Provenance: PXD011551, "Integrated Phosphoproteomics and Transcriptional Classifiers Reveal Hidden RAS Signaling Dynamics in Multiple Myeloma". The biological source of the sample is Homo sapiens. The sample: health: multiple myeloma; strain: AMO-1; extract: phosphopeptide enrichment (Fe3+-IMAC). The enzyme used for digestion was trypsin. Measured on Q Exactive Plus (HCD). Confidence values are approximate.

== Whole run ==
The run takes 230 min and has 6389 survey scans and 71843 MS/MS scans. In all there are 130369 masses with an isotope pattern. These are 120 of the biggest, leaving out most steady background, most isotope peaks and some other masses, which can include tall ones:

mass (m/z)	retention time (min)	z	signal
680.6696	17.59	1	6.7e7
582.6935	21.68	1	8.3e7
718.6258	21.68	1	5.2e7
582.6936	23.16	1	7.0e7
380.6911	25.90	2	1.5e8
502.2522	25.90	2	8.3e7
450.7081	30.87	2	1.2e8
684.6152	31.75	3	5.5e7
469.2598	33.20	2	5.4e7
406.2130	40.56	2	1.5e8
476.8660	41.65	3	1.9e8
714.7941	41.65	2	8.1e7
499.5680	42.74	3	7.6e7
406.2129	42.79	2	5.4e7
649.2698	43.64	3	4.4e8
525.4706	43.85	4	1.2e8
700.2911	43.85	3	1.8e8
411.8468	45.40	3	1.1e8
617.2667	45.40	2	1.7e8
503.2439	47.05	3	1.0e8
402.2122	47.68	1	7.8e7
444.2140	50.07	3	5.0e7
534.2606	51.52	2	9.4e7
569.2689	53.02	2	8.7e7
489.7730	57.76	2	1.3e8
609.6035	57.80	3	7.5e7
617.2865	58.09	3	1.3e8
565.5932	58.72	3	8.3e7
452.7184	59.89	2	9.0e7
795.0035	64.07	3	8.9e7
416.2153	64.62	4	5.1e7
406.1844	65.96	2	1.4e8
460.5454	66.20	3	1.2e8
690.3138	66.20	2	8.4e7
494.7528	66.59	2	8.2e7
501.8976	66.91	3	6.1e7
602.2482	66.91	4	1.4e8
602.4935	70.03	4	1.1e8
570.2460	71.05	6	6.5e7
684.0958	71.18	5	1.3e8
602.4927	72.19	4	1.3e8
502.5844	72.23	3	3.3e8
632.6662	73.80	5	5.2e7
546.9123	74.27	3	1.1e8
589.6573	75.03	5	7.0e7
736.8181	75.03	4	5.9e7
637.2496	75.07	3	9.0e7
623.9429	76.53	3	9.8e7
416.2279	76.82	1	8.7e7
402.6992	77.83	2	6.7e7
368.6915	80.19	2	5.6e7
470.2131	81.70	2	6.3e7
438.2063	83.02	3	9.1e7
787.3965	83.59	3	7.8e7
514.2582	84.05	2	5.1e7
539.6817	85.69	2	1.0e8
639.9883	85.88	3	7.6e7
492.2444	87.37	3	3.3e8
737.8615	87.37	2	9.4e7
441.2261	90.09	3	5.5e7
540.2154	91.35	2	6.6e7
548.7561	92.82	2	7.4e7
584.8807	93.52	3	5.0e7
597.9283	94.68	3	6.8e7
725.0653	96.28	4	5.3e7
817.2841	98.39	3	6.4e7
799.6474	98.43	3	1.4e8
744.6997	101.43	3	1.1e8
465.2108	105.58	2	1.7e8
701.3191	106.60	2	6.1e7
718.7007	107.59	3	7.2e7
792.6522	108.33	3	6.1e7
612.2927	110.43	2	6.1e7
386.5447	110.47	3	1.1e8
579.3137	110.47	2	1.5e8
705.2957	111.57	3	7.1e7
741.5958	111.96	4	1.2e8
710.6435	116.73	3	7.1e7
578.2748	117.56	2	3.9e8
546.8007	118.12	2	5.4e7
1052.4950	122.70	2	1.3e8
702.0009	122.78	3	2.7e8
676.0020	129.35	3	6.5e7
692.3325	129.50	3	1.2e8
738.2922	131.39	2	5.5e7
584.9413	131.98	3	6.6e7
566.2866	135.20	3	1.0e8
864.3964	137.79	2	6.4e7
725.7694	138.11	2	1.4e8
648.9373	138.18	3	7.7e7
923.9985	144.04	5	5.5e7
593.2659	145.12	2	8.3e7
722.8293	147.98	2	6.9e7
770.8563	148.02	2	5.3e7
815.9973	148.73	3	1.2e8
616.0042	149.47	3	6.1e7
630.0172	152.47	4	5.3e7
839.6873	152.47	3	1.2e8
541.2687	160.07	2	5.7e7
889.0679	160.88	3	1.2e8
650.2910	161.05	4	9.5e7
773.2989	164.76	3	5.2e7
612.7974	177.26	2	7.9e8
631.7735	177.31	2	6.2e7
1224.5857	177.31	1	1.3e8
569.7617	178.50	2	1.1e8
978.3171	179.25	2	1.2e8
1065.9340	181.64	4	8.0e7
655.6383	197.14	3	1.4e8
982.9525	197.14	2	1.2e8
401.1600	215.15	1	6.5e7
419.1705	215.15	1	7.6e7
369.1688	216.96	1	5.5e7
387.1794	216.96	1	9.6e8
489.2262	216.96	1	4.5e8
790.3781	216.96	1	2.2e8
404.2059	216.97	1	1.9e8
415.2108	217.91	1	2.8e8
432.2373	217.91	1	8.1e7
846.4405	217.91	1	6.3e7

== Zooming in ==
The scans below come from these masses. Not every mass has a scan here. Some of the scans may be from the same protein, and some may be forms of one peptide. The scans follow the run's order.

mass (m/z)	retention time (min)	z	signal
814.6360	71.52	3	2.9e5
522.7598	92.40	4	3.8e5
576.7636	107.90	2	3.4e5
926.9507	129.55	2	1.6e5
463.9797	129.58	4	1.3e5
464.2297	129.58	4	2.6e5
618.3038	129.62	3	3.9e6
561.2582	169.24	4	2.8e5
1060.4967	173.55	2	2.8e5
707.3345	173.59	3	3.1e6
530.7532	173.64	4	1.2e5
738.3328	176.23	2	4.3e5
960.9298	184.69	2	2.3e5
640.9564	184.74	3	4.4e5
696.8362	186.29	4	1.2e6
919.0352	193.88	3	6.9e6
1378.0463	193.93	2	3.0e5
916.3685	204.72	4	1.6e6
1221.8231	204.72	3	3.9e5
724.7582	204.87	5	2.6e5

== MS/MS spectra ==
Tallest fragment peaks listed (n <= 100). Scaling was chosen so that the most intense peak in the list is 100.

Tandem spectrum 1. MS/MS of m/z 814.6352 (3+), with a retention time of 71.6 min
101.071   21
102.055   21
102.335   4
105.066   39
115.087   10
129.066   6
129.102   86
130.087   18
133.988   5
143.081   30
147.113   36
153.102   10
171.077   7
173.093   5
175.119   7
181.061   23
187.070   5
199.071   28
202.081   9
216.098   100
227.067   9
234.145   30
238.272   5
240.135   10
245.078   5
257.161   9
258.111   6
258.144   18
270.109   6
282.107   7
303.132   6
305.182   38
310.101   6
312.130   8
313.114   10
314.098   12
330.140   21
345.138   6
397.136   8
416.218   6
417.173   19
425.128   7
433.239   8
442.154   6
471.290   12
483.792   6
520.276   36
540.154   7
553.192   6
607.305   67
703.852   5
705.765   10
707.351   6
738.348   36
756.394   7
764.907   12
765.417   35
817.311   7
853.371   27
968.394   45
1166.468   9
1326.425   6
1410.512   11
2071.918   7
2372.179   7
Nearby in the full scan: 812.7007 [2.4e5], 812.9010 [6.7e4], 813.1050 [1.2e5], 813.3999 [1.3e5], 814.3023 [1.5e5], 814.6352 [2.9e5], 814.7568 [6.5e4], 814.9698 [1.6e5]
Match: SQNSQESTADES(ph)EDDMSSQASK at M+1
Probability: 70%
Alternatives: SQNSQES(ph)TADESEDDMSSQASK at M+1, probability 20%; SQNSQEST(ph)ADESEDDMSSQASK at M+1, probability 5%
Fragment ions under the best match:
  101.071 immonium Q
  102.055 immonium E
  129.102 y1-H2O
  130.087 y1-NH3
  147.113 y1
  173.093 int. TA
  187.070 int. AD
  199.071 b2-NH3
  202.081 int. NS
  216.098 b2
  227.067 int. DE-H2O
  234.145 y2
  245.078 int. DE
  303.132 int. SSQ
  305.182 y3
  312.130 b3-H2O
  313.114 b3-NH3
  330.140 b3
  345.138 int. SQE
  416.218 y4-NH3
  417.173 b4
  433.239 y4
  520.276 y5
  607.305 y6
  705.765 y13-H3PO4^2+
  738.348 y7
  853.371 y8
  968.394 y9
  1166.468 y11-H3PO4

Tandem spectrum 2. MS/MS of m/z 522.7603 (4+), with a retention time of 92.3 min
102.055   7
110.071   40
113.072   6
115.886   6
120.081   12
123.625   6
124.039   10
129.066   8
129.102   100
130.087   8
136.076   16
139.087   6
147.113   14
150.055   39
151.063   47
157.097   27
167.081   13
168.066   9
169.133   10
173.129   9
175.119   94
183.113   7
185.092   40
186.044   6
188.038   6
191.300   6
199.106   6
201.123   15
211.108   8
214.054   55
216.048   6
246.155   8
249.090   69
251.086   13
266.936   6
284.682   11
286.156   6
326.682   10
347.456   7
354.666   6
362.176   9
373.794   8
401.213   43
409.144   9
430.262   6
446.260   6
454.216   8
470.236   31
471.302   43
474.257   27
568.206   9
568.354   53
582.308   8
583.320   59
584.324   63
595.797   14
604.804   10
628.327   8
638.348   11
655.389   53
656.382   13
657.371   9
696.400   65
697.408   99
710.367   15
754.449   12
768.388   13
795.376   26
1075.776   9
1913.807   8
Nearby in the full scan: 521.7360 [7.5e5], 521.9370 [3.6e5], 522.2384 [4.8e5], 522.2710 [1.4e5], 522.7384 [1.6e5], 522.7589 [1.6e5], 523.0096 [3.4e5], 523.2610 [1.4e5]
Match: KVEVDGSLS(ph)DSHVSPPAKR
Probability: 50%
Alternatives: KVEVDGS(ph)LSDSHVSPPAKR, probability 35%; KVEVDGSLSDS(ph)HVSPPAKR, probability 10%
Fragment ions under the best match:
  102.055 immonium E
  110.071 immonium H
  175.119 y1
  284.682 y5^2+
  286.156 b5^2+
  446.260 y8^2+
  471.302 y4
  568.354 y5
  628.327 b6
  638.348 y12-H3PO4^2+
  655.389 y6
  710.367 y14-H3PO4^2+
  754.449 y7

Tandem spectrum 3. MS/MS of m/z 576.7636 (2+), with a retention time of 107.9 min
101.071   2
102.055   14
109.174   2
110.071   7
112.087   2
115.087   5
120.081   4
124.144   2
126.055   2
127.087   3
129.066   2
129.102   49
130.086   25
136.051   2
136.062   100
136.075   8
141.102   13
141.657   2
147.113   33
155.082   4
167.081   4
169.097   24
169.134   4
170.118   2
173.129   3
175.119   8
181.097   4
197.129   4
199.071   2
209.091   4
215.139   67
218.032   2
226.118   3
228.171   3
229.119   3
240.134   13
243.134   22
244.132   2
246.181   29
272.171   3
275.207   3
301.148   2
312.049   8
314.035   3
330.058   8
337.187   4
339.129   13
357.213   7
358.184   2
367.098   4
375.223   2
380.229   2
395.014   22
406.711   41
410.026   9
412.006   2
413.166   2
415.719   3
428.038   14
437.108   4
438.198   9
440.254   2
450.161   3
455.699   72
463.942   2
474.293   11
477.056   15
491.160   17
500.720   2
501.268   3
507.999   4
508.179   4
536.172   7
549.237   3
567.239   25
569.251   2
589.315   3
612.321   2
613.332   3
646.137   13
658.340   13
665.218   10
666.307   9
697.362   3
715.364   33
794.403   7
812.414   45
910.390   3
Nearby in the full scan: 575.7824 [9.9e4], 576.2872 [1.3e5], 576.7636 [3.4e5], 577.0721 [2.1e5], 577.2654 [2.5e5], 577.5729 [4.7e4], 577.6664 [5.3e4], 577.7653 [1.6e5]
Match: LEPGS(ph)DVEVK
Probability: 99%
Fragment ions:
  102.055 immonium E
  127.087 int. PG-CO
  129.102 y1-H2O
  130.086 y1-NH3
  147.113 y1
  155.082 int. PG
  215.139 a2
  228.171 y2-H2O
  229.119 int. VE
  243.134 b2
  246.181 y2
  357.213 y3-H2O
  358.184 y7-H3PO4^2+
  375.223 y3
  406.711 y8-H3PO4^2+
  437.108 int. PGS(ph)D
  455.699 y8^2+
  474.293 y4
  536.172 int. PGS(ph)DV
  589.315 y5
  658.340 y6-H3PO4
  665.218 int. PGS(ph)DVE
  715.364 y7-H3PO4
  812.414 y8-H3PO4
  910.390 y8

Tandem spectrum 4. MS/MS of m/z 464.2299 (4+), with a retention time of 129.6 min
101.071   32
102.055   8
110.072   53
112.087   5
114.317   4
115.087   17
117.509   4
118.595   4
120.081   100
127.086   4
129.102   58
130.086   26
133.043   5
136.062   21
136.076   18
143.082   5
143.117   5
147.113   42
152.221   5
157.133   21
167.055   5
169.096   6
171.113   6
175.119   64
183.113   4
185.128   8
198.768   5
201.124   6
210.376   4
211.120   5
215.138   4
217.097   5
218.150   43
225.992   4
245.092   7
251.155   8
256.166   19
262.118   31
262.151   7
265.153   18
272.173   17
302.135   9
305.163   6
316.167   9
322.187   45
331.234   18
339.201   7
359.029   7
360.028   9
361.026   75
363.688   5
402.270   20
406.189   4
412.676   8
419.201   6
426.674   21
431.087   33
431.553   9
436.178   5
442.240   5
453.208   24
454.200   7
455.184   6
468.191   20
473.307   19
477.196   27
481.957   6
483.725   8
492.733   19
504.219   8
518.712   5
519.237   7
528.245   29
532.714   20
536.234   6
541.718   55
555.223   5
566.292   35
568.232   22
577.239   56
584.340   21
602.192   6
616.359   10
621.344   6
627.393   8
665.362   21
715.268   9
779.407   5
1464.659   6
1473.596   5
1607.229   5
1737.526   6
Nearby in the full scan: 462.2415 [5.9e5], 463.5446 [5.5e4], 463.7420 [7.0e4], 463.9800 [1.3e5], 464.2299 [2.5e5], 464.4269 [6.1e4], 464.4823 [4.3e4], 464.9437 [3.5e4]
Match: YRS(ph)DIHTEAVQAALAK at M+1
Probability: 98%
Fragment ions:
  101.071 immonium Q
  102.055 immonium E
  110.072 immonium H
  112.087 immonium R-NH3
  129.102 y1-H2O
  130.086 y1-NH3
  136.076 immonium Y
  147.113 y1
  201.124 y2-NH3
  218.150 y2
  256.166 int. AAL
  302.135 int. TEA
  331.234 y3
  402.270 y4
  426.674 b6^2+
  442.240 y9-NH3^2+
  468.191 b7-H2O^2+
  473.307 y5
  477.196 b7^2+
  492.733 b8-H3PO4^2+
  504.219 b4-H3PO4
  528.245 b9-H3PO4^2+
  532.714 b8-H2O^2+
  541.718 b8^2+
  568.232 b9-H2O^2+
  577.239 b9^2+
  584.340 y6-NH3
  602.192 b4

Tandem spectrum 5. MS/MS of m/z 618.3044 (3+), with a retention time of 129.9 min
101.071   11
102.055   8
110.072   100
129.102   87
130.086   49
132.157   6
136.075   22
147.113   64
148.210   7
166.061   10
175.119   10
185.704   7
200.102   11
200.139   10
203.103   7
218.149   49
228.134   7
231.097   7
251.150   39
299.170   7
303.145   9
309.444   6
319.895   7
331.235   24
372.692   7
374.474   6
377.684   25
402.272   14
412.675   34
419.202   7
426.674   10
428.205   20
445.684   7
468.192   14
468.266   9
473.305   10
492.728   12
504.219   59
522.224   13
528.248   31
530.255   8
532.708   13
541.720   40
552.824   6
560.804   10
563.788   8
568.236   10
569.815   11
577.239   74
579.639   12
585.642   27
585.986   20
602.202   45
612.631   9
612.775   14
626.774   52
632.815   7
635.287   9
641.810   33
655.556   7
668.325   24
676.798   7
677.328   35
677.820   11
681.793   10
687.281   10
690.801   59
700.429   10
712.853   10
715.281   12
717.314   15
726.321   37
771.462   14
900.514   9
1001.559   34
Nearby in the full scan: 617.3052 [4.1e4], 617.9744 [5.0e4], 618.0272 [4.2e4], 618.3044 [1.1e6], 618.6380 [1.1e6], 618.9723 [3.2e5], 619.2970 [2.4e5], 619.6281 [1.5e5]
Match: YRS(ph)DIHTEAVQAALAK
Probability: 99%
Fragment ions:
  101.071 immonium Q
  102.055 immonium E
  110.072 immonium H
  129.102 y1-H2O
  130.086 y1-NH3
  136.075 immonium Y
  147.113 y1
  200.102 int. QA
  200.139 y2-H2O
  203.103 int. TE-CO
  218.149 y2
  228.134 int. VQ
  231.097 int. TE
  251.150 int. IH
  299.170 int. AVQ
  303.145 b2-NH3
  331.235 y3
  377.684 b6-H3PO4^2+
  402.272 y4
  426.674 b6^2+
  428.205 b7-H3PO4^2+
  468.192 b7-H2O^2+
  473.305 y5
  492.728 b8-H3PO4^2+
  504.219 b4-H3PO4
  528.248 b9-H3PO4^2+
  532.708 b8-H2O^2+
  541.720 b8^2+
  560.804 y11-H2O^2+
  568.236 b9-H2O^2+
  569.815 y11^2+
  577.239 b9^2+
  585.642 precursor-H3PO4^3+
  602.202 b4
  612.631 precursor-NH3^3+
  626.774 b10^2+
  641.810 b11-H3PO4^2+
  677.328 b12-H3PO4^2+
  681.793 b11-H2O^2+
  690.801 b11^2+
  700.429 y7
  712.853 b13-H3PO4^2+
  715.281 b5
  717.314 b12-H2O^2+
  726.321 b12^2+
  771.462 y8
  900.514 y9
  1001.559 y10

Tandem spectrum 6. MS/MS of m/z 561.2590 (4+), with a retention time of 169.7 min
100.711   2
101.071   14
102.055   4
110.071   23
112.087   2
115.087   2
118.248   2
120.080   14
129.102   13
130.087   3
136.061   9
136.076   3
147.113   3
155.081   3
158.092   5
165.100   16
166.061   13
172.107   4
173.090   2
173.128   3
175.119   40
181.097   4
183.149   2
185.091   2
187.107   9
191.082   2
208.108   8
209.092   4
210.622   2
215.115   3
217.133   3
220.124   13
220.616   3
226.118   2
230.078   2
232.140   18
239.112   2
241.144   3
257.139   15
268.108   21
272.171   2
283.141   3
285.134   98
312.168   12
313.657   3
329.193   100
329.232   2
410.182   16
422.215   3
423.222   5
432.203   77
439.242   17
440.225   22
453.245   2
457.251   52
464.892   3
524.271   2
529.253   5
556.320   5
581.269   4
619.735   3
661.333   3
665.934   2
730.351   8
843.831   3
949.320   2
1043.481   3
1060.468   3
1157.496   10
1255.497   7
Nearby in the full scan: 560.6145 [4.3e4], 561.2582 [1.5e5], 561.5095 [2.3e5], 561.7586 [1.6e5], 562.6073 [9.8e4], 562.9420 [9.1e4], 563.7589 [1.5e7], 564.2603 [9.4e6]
Match: FHFPPLDTHS(ph)PTNDVQPGR
Probability: 80%
Alternatives: FHFPPLDT(ph)HSPTNDVQPGR, probability 10%; FHFPPLDTHSPT(ph)NDVQPGR, probability 5%
Fragment ions under the best match:
  101.071 immonium Q
  110.071 immonium H
  112.087 immonium R-NH3
  120.080 immonium F
  155.081 int. PG
  158.092 y1-NH3
  165.100 y3^2+
  175.119 y1
  215.115 y2-NH3
  220.616 y4-NH3^2+
  226.118 int. QP
  230.078 int. ND
  232.140 y2
  239.112 int. TH
  257.139 a2
  283.141 int. QPG
  285.134 b2
  312.168 y3-NH3
  313.657 b5^2+
  329.193 y3
  423.222 int. PPLD
  432.203 b3
  439.242 y4-H2O
  440.225 y4-NH3
  457.251 y4
  524.271 int. PPLDT
  529.253 b4
  556.320 y5
  661.333 int. PPLDTH

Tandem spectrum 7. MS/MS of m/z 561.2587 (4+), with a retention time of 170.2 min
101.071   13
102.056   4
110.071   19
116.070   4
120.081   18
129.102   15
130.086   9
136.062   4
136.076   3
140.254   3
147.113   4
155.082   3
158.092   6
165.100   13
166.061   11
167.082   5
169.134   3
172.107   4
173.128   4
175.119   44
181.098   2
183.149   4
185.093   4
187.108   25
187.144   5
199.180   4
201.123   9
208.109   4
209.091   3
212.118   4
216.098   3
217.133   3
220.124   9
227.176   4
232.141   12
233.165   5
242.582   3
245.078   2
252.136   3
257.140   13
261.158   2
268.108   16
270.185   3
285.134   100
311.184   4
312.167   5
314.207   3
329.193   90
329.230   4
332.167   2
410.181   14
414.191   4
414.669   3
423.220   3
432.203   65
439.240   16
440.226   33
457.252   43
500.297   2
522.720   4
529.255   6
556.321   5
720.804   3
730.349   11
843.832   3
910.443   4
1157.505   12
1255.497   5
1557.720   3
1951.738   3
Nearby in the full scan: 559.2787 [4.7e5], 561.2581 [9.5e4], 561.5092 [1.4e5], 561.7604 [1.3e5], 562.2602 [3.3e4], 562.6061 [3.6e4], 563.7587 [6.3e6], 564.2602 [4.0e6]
Match: FHFPPLDTHS(ph)PTNDVQPGR
Probability: 70%
Alternatives: FHFPPLDTHSPT(ph)NDVQPGR, probability 10%; FHFPPLDT(ph)HSPTNDVQPGR, probability 5%
Fragment ions under the best match:
  101.071 immonium Q
  110.071 immonium H
  120.081 immonium F
  155.082 int. PG
  158.092 y1-NH3
  165.100 y3^2+
  175.119 y1
  216.098 int. TN
  232.141 y2
  257.140 a2
  285.134 b2
  311.184 y3-H2O
  312.167 y3-NH3
  329.193 y3
  414.191 b3-H2O
  432.203 b3
  439.240 y4-H2O
  440.226 y4-NH3
  457.252 y4
  529.255 b4
  556.321 y5

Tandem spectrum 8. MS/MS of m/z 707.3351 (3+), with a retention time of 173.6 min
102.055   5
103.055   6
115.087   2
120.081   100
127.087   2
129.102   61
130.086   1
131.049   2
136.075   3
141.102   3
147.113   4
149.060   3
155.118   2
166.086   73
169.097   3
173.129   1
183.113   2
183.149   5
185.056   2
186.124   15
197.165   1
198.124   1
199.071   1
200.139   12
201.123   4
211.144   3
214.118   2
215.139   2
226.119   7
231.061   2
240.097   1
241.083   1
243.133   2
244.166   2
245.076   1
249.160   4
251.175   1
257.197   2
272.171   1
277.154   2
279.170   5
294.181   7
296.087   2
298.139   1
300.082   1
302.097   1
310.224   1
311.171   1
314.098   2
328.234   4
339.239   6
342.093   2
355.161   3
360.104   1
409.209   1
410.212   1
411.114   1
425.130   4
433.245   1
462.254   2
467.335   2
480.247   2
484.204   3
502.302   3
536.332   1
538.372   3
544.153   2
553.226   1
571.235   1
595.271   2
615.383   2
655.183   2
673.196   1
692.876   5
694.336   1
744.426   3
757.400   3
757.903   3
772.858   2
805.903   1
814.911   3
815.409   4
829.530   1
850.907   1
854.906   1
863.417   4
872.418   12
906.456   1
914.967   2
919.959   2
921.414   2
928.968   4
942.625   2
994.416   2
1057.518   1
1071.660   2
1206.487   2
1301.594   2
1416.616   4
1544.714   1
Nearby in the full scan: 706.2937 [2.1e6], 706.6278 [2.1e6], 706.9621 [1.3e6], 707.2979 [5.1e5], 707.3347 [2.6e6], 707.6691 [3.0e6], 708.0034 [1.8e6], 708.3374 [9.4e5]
Match: AKKPIKYLEES(ph)DEDDLF
Probability: 99%
Fragment ions:
  102.055 immonium E
  120.081 immonium F
  136.075 immonium Y
  166.086 y1
  183.113 b2-NH3
  183.149 int. PI-CO
  200.139 b2
  211.144 int. PI
  215.139 int. LE-CO
  231.061 int. DD
  243.133 int. LE
  245.076 int. DE
  249.160 int. YL-CO
  257.197 int. KK
  277.154 int. YL
  279.170 y2
  310.224 b3-H2O
  328.234 b3
  339.239 int. KPI
  342.093 int. DED-H2O
  360.104 int. DED
  467.335 int. KKPI
  502.302 int. PIKY
  536.332 b9^2+
  538.372 b5
  615.383 int. PIKYL
  692.876 b12-H3PO4^2+
  744.426 int. PIKYLE
  757.400 b13-H3PO4^2+
  757.903 b13-H3PO4^2+ M+1
  814.911 b14-H3PO4^2+
  815.409 b14-H3PO4^2+ M+1
  829.530 b7
  921.414 b15^2+
  928.968 b16-H3PO4^2+
  1071.660 b9

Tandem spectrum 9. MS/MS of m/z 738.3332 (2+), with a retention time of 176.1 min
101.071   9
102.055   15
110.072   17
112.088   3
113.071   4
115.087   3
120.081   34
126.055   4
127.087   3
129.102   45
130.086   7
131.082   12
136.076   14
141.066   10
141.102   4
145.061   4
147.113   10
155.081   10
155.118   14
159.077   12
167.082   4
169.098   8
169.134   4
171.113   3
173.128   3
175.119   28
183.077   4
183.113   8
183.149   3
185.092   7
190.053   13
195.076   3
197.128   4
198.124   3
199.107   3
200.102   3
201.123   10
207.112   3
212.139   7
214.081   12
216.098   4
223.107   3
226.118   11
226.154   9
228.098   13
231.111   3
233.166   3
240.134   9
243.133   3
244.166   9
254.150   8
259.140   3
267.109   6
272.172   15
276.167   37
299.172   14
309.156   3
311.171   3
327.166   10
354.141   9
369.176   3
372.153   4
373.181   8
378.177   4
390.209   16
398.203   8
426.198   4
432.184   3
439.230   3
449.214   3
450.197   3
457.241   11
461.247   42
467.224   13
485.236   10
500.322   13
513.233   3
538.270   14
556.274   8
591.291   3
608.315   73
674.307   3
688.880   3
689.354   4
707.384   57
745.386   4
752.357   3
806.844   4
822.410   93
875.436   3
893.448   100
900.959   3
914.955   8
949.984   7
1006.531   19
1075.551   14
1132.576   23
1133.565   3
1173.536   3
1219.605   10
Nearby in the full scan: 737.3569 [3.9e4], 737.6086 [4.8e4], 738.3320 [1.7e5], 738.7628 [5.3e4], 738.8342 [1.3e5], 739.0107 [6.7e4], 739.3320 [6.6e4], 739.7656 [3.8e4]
Match: GTSGS(ph)LADVFANTR
Probability: 99%
Fragment ions:
  112.088 immonium R-NH3
  120.081 immonium F
  131.082 a2
  141.066 b2-H2O
  145.061 int. SG
  159.077 b2
  175.119 y1
  216.098 int. NT
  228.098 b3-H2O
  259.140 y2-NH3
  276.167 y2
  372.153 b5-H3PO4
  373.181 y3-NH3
  390.209 y3
  461.247 y4
  485.236 b6-H3PO4
  556.274 b7-H3PO4
  591.291 y5-NH3
  608.315 y5
  707.384 y6
  822.410 y7
  875.436 y8-H2O
  893.448 y8
  1006.531 y9
  1075.551 y10-H3PO4
  1132.576 y11-H3PO4
  1173.536 y10
  1219.605 y12-H3PO4

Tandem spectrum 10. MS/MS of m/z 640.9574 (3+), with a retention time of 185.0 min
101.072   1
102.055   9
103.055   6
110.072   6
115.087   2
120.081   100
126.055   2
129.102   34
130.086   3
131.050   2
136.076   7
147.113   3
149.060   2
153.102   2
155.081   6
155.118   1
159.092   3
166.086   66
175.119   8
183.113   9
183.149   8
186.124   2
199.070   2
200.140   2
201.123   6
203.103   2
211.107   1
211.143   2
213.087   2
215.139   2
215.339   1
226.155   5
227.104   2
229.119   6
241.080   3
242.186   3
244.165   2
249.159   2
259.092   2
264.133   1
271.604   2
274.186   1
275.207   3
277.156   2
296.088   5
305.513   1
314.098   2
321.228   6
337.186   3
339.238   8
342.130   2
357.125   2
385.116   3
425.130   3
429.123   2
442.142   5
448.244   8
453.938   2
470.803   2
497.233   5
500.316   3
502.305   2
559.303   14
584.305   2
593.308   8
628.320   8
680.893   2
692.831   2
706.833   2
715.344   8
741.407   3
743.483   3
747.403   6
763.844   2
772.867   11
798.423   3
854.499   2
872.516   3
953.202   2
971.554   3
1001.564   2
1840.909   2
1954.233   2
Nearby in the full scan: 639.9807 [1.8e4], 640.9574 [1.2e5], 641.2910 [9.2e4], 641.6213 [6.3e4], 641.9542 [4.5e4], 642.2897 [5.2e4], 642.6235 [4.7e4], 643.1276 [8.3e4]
Compared with scan 8, the neutral mass is about 199.13 Da lighter. Recurring here: scan 8's y1. Moved by the same mass: that scan's b5 to 339.238 (b3 here), b9 to 872.516 (b7 here).
Match: KPIKYLEES(ph)DEDDLF
Probability: 99%
Fragment ions:
  102.055 immonium E
  120.081 immonium F
  136.076 immonium Y
  166.086 y1
  183.149 int. PI-CO
  201.123 int. DL-CO
  211.143 int. PI
  226.155 b2
  229.119 int. DL
  241.080 int. EE-H2O
  242.186 int. IK
  249.159 int. YL-CO
  259.092 int. EE
  277.156 int. YL
  321.228 b3-H2O
  339.238 b3
  502.305 int. PIKY
  593.308 b10-H3PO4^2+
  706.833 b11^2+
  715.344 b12-H3PO4^2+
  743.483 b6
  772.867 b13-H3PO4^2+
  854.499 b7-H2O
  872.516 b7
  1001.564 b8

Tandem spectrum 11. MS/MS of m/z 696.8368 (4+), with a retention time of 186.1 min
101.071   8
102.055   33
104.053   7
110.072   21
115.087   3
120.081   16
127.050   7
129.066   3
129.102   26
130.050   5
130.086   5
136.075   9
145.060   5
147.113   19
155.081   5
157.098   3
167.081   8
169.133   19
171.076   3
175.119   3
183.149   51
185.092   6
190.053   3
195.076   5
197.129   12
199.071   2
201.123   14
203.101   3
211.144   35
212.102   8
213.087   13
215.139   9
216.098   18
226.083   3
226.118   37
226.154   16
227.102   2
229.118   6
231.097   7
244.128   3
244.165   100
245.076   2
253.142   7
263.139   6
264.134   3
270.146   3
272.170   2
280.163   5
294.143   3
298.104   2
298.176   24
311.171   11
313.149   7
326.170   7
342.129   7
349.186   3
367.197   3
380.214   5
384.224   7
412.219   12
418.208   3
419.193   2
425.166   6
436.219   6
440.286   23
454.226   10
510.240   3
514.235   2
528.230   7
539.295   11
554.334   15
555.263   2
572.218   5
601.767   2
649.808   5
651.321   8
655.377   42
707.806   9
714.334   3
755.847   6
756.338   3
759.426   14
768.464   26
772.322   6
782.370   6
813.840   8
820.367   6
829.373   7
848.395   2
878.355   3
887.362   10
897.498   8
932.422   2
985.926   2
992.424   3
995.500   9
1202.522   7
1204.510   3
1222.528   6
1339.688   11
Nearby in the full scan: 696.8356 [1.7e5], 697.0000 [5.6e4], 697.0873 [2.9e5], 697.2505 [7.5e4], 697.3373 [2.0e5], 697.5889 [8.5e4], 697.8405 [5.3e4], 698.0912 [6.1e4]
Match: GSVPLSSS(ph)PPATHFPDETEITNPVPK
Probability: 50%
Alternatives: GSVPLS(ph)SSPPATHFPDETEITNPVPK, probability 25%; GSVPLSS(ph)SPPATHFPDETEITNPVPK, probability 15%
Fragment ions under the best match:
  102.055 immonium E
  110.072 immonium H
  120.081 immonium F
  127.050 b2-H2O
  129.102 y1-H2O
  130.086 y1-NH3
  145.060 b2
  147.113 y1
  226.118 b3-H2O
  226.154 y2-H2O
  244.128 b3
  244.165 y2
  270.146 int. PAT
  280.163 int. PLS-H2O
  298.176 int. PLS
  311.171 int. NPV
  313.149 int. TNP
  342.129 int. PDE
  367.197 int. PPAT
  412.219 int. TNPV
  440.286 y4
  554.334 y5
  572.218 int. PDETE
  651.321 int. PPATHF
  655.377 y6
  714.334 b14-H2O^2+
  768.464 y7
  820.367 b16-H2O^2+
  829.373 b16^2+
  897.498 y8
  995.500 y18^2+
  1339.688 y12

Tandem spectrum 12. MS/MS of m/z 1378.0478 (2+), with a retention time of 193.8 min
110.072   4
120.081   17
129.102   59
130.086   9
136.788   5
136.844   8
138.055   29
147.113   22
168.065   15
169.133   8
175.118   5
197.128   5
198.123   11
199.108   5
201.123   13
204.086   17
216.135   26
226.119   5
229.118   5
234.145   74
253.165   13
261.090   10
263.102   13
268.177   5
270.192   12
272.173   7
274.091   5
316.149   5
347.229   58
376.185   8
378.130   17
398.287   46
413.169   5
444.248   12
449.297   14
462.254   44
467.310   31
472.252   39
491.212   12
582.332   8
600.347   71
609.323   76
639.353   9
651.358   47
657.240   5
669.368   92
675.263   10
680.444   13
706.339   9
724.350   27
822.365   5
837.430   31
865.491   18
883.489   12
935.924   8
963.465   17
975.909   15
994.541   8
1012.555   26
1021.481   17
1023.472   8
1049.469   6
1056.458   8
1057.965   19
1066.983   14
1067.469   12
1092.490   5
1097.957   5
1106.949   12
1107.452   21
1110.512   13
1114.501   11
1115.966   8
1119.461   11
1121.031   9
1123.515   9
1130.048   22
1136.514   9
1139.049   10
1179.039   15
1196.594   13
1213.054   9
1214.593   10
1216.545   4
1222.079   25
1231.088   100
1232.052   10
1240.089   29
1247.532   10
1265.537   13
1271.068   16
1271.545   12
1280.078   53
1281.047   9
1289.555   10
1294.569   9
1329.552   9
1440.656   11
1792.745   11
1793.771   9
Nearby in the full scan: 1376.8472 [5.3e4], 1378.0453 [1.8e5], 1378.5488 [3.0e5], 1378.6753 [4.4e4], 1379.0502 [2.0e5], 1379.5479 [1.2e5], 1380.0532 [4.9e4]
Match: SDLRKS(ph)PVFS(ph)DEDS(ph)DLDFDISK
Probability: 95%
Fragment ions:
  120.081 immonium F
  129.102 y1-H2O
  130.086 y1-NH3
  147.113 y1
  169.133 int. PV-CO
  197.128 int. PV
  201.123 int. IS
  216.135 y2-H2O
  229.118 int. DL
  234.145 y2
  263.102 int. DF
  270.192 int. LR
  316.149 b3
  347.229 y3
  376.185 int. LDF
  378.130 int. DFD
  398.287 int. LRK
  444.248 y4-H2O
  462.254 y4
  472.252 b4
  491.212 int. DLDF
  582.332 b5-H2O
  600.347 b5
  609.323 y5
  669.368 b6-H3PO4
  706.339 y6-H2O
  724.350 y6
  837.430 y7
  865.491 b8-H3PO4
  963.465 b8
  1012.555 b9-H3PO4
  1021.481 y9-H3PO4
  1119.461 y9
  1136.514 y10-H3PO4

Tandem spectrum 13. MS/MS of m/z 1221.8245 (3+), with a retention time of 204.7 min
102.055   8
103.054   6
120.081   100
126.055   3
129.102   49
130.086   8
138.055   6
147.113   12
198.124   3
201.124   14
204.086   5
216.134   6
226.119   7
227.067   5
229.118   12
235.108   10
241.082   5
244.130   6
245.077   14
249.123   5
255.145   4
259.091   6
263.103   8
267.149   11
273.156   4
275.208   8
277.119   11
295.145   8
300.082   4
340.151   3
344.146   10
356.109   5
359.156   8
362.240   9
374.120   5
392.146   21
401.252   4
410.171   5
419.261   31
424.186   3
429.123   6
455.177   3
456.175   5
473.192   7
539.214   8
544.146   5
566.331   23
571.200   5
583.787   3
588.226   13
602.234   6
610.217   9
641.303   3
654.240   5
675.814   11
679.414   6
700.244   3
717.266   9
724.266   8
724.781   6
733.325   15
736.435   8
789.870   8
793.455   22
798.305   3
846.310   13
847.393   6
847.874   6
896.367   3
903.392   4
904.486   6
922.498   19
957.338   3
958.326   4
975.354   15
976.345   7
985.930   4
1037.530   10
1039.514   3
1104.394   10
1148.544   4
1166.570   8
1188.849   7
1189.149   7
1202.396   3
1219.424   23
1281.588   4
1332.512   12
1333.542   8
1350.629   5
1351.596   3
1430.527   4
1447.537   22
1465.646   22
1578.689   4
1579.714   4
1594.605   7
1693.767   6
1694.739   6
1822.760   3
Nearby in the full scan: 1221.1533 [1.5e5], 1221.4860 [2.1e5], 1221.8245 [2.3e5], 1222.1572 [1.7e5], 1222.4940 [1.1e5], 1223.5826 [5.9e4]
Match: KDDNDEEEEDIDFFEDIDS(ph)DEDEGGLFGSKK at M+2
Probability: 99%
Fragment ions:
  102.055 immonium E
  120.081 immonium F
  129.102 y1-H2O
  130.086 y1-NH3
  147.113 y1
  201.124 int. DI-CO
  216.134 a2
  226.119 b2-H2O
  227.067 int. DE-H2O
  229.118 int. DI
  235.108 int. DF-CO
  241.082 int. EE-H2O
  244.130 b2
  245.077 int. DE
  249.123 int. FE-CO
  255.145 int. GSK-H2O
  259.091 int. EE
  263.103 int. DF
  267.149 int. FF-CO
  273.156 int. GSK
  275.208 y2
  277.119 int. FE
  295.145 int. FF
  344.146 int. DID
  356.109 int. DEE-H2O
  359.156 b3
  362.240 y3
  374.120 int. DEE
  392.146 int. FED
  401.252 y4-H2O
  410.171 int. DFF
  419.261 y4
  424.186 int. FFE
  456.175 b4-NH3
  539.214 int. DFFE
  566.331 y5
  571.200 b5-NH3
  583.787 y11^2+
  588.226 b5
  610.217 b10^2+
  641.303 y12^2+
  675.814 y13-H3PO4^2+
  679.414 y6
  700.244 b6-NH3
  717.266 b6
  724.266 b12^2+
  733.325 y14-H3PO4^2+
  736.435 y7
  789.870 y15-H3PO4^2+
  793.455 y8
  846.310 b7
  896.367 y16^2+
  904.486 y9-H2O
  922.498 y9
  957.338 b8-H2O
  958.326 b8-NH3
  975.354 b8
  1037.530 y10
  1104.394 b9
  1166.570 y11
  1202.396 b10-NH3
  1219.424 b10
  1281.588 y12
  1332.512 b11
  1350.629 y13-H3PO4
  1447.537 b12
  1465.646 y14-H3PO4
  1594.605 b13
  1693.767 y16-H3PO4

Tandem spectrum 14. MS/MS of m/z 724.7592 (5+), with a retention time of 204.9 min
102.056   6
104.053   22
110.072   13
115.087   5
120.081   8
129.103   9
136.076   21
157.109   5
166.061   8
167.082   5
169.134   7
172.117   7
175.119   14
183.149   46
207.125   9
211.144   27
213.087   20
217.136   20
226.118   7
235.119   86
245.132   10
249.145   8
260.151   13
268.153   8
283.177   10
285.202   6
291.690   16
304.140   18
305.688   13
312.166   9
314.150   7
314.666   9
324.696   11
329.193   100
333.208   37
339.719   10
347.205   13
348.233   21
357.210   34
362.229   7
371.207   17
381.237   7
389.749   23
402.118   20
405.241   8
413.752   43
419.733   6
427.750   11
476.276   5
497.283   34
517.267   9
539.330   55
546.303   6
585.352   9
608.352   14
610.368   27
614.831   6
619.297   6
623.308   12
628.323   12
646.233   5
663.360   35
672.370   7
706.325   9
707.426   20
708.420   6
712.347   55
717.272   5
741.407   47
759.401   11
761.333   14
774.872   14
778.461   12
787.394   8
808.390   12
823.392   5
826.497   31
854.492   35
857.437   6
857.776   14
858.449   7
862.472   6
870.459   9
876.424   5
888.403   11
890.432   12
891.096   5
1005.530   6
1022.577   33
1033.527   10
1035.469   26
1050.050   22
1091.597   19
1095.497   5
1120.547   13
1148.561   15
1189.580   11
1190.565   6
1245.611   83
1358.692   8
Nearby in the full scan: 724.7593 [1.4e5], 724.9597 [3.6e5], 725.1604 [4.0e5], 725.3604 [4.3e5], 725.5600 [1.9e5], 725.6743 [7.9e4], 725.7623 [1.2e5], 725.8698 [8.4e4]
Match: RKPDIMLPLFARPGMYPDPHS(ph)PFAVS(ph)PIPGR
Probability: 99%
Fragment ions:
  104.053 immonium M
  110.072 immonium H
  120.081 immonium F
  136.076 immonium Y
  157.109 y1-H2O
  175.119 y1
  249.145 b4^2+
  285.202 b2
  305.688 b5^2+
  312.166 y3-NH3
  329.193 y3
  371.207 b6^2+
  402.118 int. PHS(ph)
  427.750 b7^2+
  476.276 b8^2+
  497.283 b4
  539.330 y5
  585.352 int. PLFAR
  608.352 y6-H3PO4
  610.368 b5
  706.325 y6
  707.426 y7-H3PO4
  712.347 y13-H3PO4^2+
  717.272 int. PHS(ph)PFA
  741.407 b6
  761.333 y13^2+
  778.461 y8-H3PO4
  787.394 y7-H2O
  826.497 a7
  854.492 b7
  862.472 b15^2+
  1022.577 y10-H3PO4
  1050.050 b18^2+
  1120.547 y10
  1189.580 y11-H3PO4

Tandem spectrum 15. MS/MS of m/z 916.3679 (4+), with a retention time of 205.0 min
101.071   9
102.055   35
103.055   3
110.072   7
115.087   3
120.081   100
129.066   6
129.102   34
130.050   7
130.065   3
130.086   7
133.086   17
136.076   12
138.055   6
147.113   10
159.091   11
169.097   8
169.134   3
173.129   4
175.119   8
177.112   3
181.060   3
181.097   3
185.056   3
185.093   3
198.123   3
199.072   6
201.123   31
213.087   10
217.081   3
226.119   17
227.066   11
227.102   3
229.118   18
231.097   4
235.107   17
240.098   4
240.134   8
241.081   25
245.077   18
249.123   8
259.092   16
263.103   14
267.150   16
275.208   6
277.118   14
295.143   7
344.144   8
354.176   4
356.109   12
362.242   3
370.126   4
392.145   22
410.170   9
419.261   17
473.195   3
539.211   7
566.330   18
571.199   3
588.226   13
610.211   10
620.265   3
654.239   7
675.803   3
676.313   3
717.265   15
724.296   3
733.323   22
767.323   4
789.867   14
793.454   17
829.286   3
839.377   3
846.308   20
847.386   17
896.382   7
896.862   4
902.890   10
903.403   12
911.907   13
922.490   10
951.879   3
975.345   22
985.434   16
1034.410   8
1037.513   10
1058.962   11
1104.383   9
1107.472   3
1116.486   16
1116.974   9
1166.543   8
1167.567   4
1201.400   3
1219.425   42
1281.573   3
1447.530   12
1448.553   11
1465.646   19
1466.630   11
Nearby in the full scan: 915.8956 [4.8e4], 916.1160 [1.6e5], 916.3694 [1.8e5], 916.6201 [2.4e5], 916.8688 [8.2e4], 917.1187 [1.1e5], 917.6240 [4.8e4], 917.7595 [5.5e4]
Match: KDDNDEEEEDIDFFEDIDS(ph)DEDEGGLFGSKK at M+1
Probability: 99%
Fragment ions:
  102.055 immonium E
  120.081 immonium F
  129.102 y1-H2O
  130.086 y1-NH3
  147.113 y1
  201.123 int. DI-CO
  217.081 int. DE-CO
  226.119 b2-H2O
  227.066 int. DE-H2O
  227.102 b2-NH3
  229.118 int. DI
  231.097 int. EE-CO
  235.107 int. DF-CO
  241.081 int. EE-H2O
  245.077 int. DE
  249.123 int. FE-CO
  259.092 int. EE
  263.103 int. DF
  267.150 int. FF-CO
  275.208 y2
  277.118 int. FE
  295.143 int. FF
  344.144 int. DID
  362.242 y3
  392.145 int. FED
  410.170 int. DFF
  419.261 y4
  473.195 b4
  539.211 int. DFFE
  566.330 y5
  571.199 b5-NH3
  588.226 b5
  610.211 b10^2+
  675.803 y13-H3PO4^2+
  717.265 b6
  733.323 y14-H3PO4^2+
  789.867 y15-H3PO4^2+
  793.454 y8
  829.286 b7-NH3
  846.308 b7
  847.386 y16-H3PO4^2+
  896.382 y16^2+
  911.907 y17-H3PO4^2+
  922.490 y9
  951.879 y17-H2O^2+
  975.345 b8
  985.434 y18-H3PO4^2+
  1034.410 y18^2+
  1037.513 y10
  1058.962 y19-H3PO4^2+
  1104.383 b9
  1116.486 y20-H3PO4^2+
  1201.400 b10-H2O
  1219.425 b10
  1281.573 y12
  1447.530 b12
  1465.646 y14-H3PO4

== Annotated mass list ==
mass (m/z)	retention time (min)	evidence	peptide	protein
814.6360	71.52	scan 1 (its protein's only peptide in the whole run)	SQNSQESTADES(ph)EDDMSSQASK at M+1 (site uncertain)	FANCD2 (rests on one peptide)
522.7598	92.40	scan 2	KVEVDGSLS(ph)DSHVSPPAKR (site uncertain)	ATAD2B
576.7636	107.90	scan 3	LEPGS(ph)DVEVK	ATAD2B
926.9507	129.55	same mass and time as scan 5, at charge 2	YRS(ph)DIHTEAVQAALAK	DIP2B
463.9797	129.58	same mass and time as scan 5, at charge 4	YRS(ph)DIHTEAVQAALAK	DIP2B
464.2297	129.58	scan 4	YRS(ph)DIHTEAVQAALAK at M+1	DIP2B
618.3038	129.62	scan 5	YRS(ph)DIHTEAVQAALAK	DIP2B
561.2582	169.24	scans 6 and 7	FHFPPLDTHS(ph)PTNDVQPGR (site uncertain)	ETV3
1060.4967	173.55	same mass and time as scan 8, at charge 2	AKKPIKYLEES(ph)DEDDLF	TOP2A
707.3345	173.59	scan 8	AKKPIKYLEES(ph)DEDDLF	TOP2A
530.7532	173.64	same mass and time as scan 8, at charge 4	AKKPIKYLEES(ph)DEDDLF	TOP2A
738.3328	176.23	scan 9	GTSGS(ph)LADVFANTR	DIP2B
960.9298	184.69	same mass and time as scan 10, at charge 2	KPIKYLEES(ph)DEDDLF	TOP2A
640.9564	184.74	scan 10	KPIKYLEES(ph)DEDDLF	TOP2A
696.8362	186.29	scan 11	GSVPLSSS(ph)PPATHFPDETEITNPVPK (site uncertain)	TOP2A
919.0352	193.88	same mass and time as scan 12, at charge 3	SDLRKS(ph)PVFS(ph)DEDS(ph)DLDFDISK	MPHOSPH10
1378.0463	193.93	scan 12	SDLRKS(ph)PVFS(ph)DEDS(ph)DLDFDISK	MPHOSPH10
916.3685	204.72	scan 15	KDDNDEEEEDIDFFEDIDS(ph)DEDEGGLFGSKK at M+1	MPHOSPH10
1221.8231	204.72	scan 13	KDDNDEEEEDIDFFEDIDS(ph)DEDEGGLFGSKK at M+2	MPHOSPH10
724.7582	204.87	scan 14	RKPDIMLPLFARPGMYPDPHS(ph)PFAVS(ph)PIPGR	ETV3

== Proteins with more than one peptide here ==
- Scans 2 and 3: 2 peptides of ATPase family AAA domain-containing protein 2B (ATAD2B, Q9ULI0). These scans cover residues 73-91 and 1343-1352 of its 1458 residues.
- Scans 4, 5 and 9: 2 peptides of Disco-interacting protein 2 homolog B (DIP2B, Q9P265). These scans cover residues 98-113 and 199-212 of its 1576 residues.
- Scans 6, 7 and 14: 2 peptides of ETS translocation variant 3 (ETV3, P41162). These scans cover residues 150-168 and 225-255 of its 512 residues.
- Scans 8, 10 and 11: 3 peptides of DNA topoisomerase 2-alpha (TOP2A, P11388). These scans cover residues 1386-1411 and 1515-1531 of its 1531 residues.
- Scans 12, 13 and 15: 2 peptides of U3 small nucleolar ribonucleoprotein protein MPP10 (MPHOSPH10, O00566). These scans cover residues 158-179 and 224-254 of its 681 residues.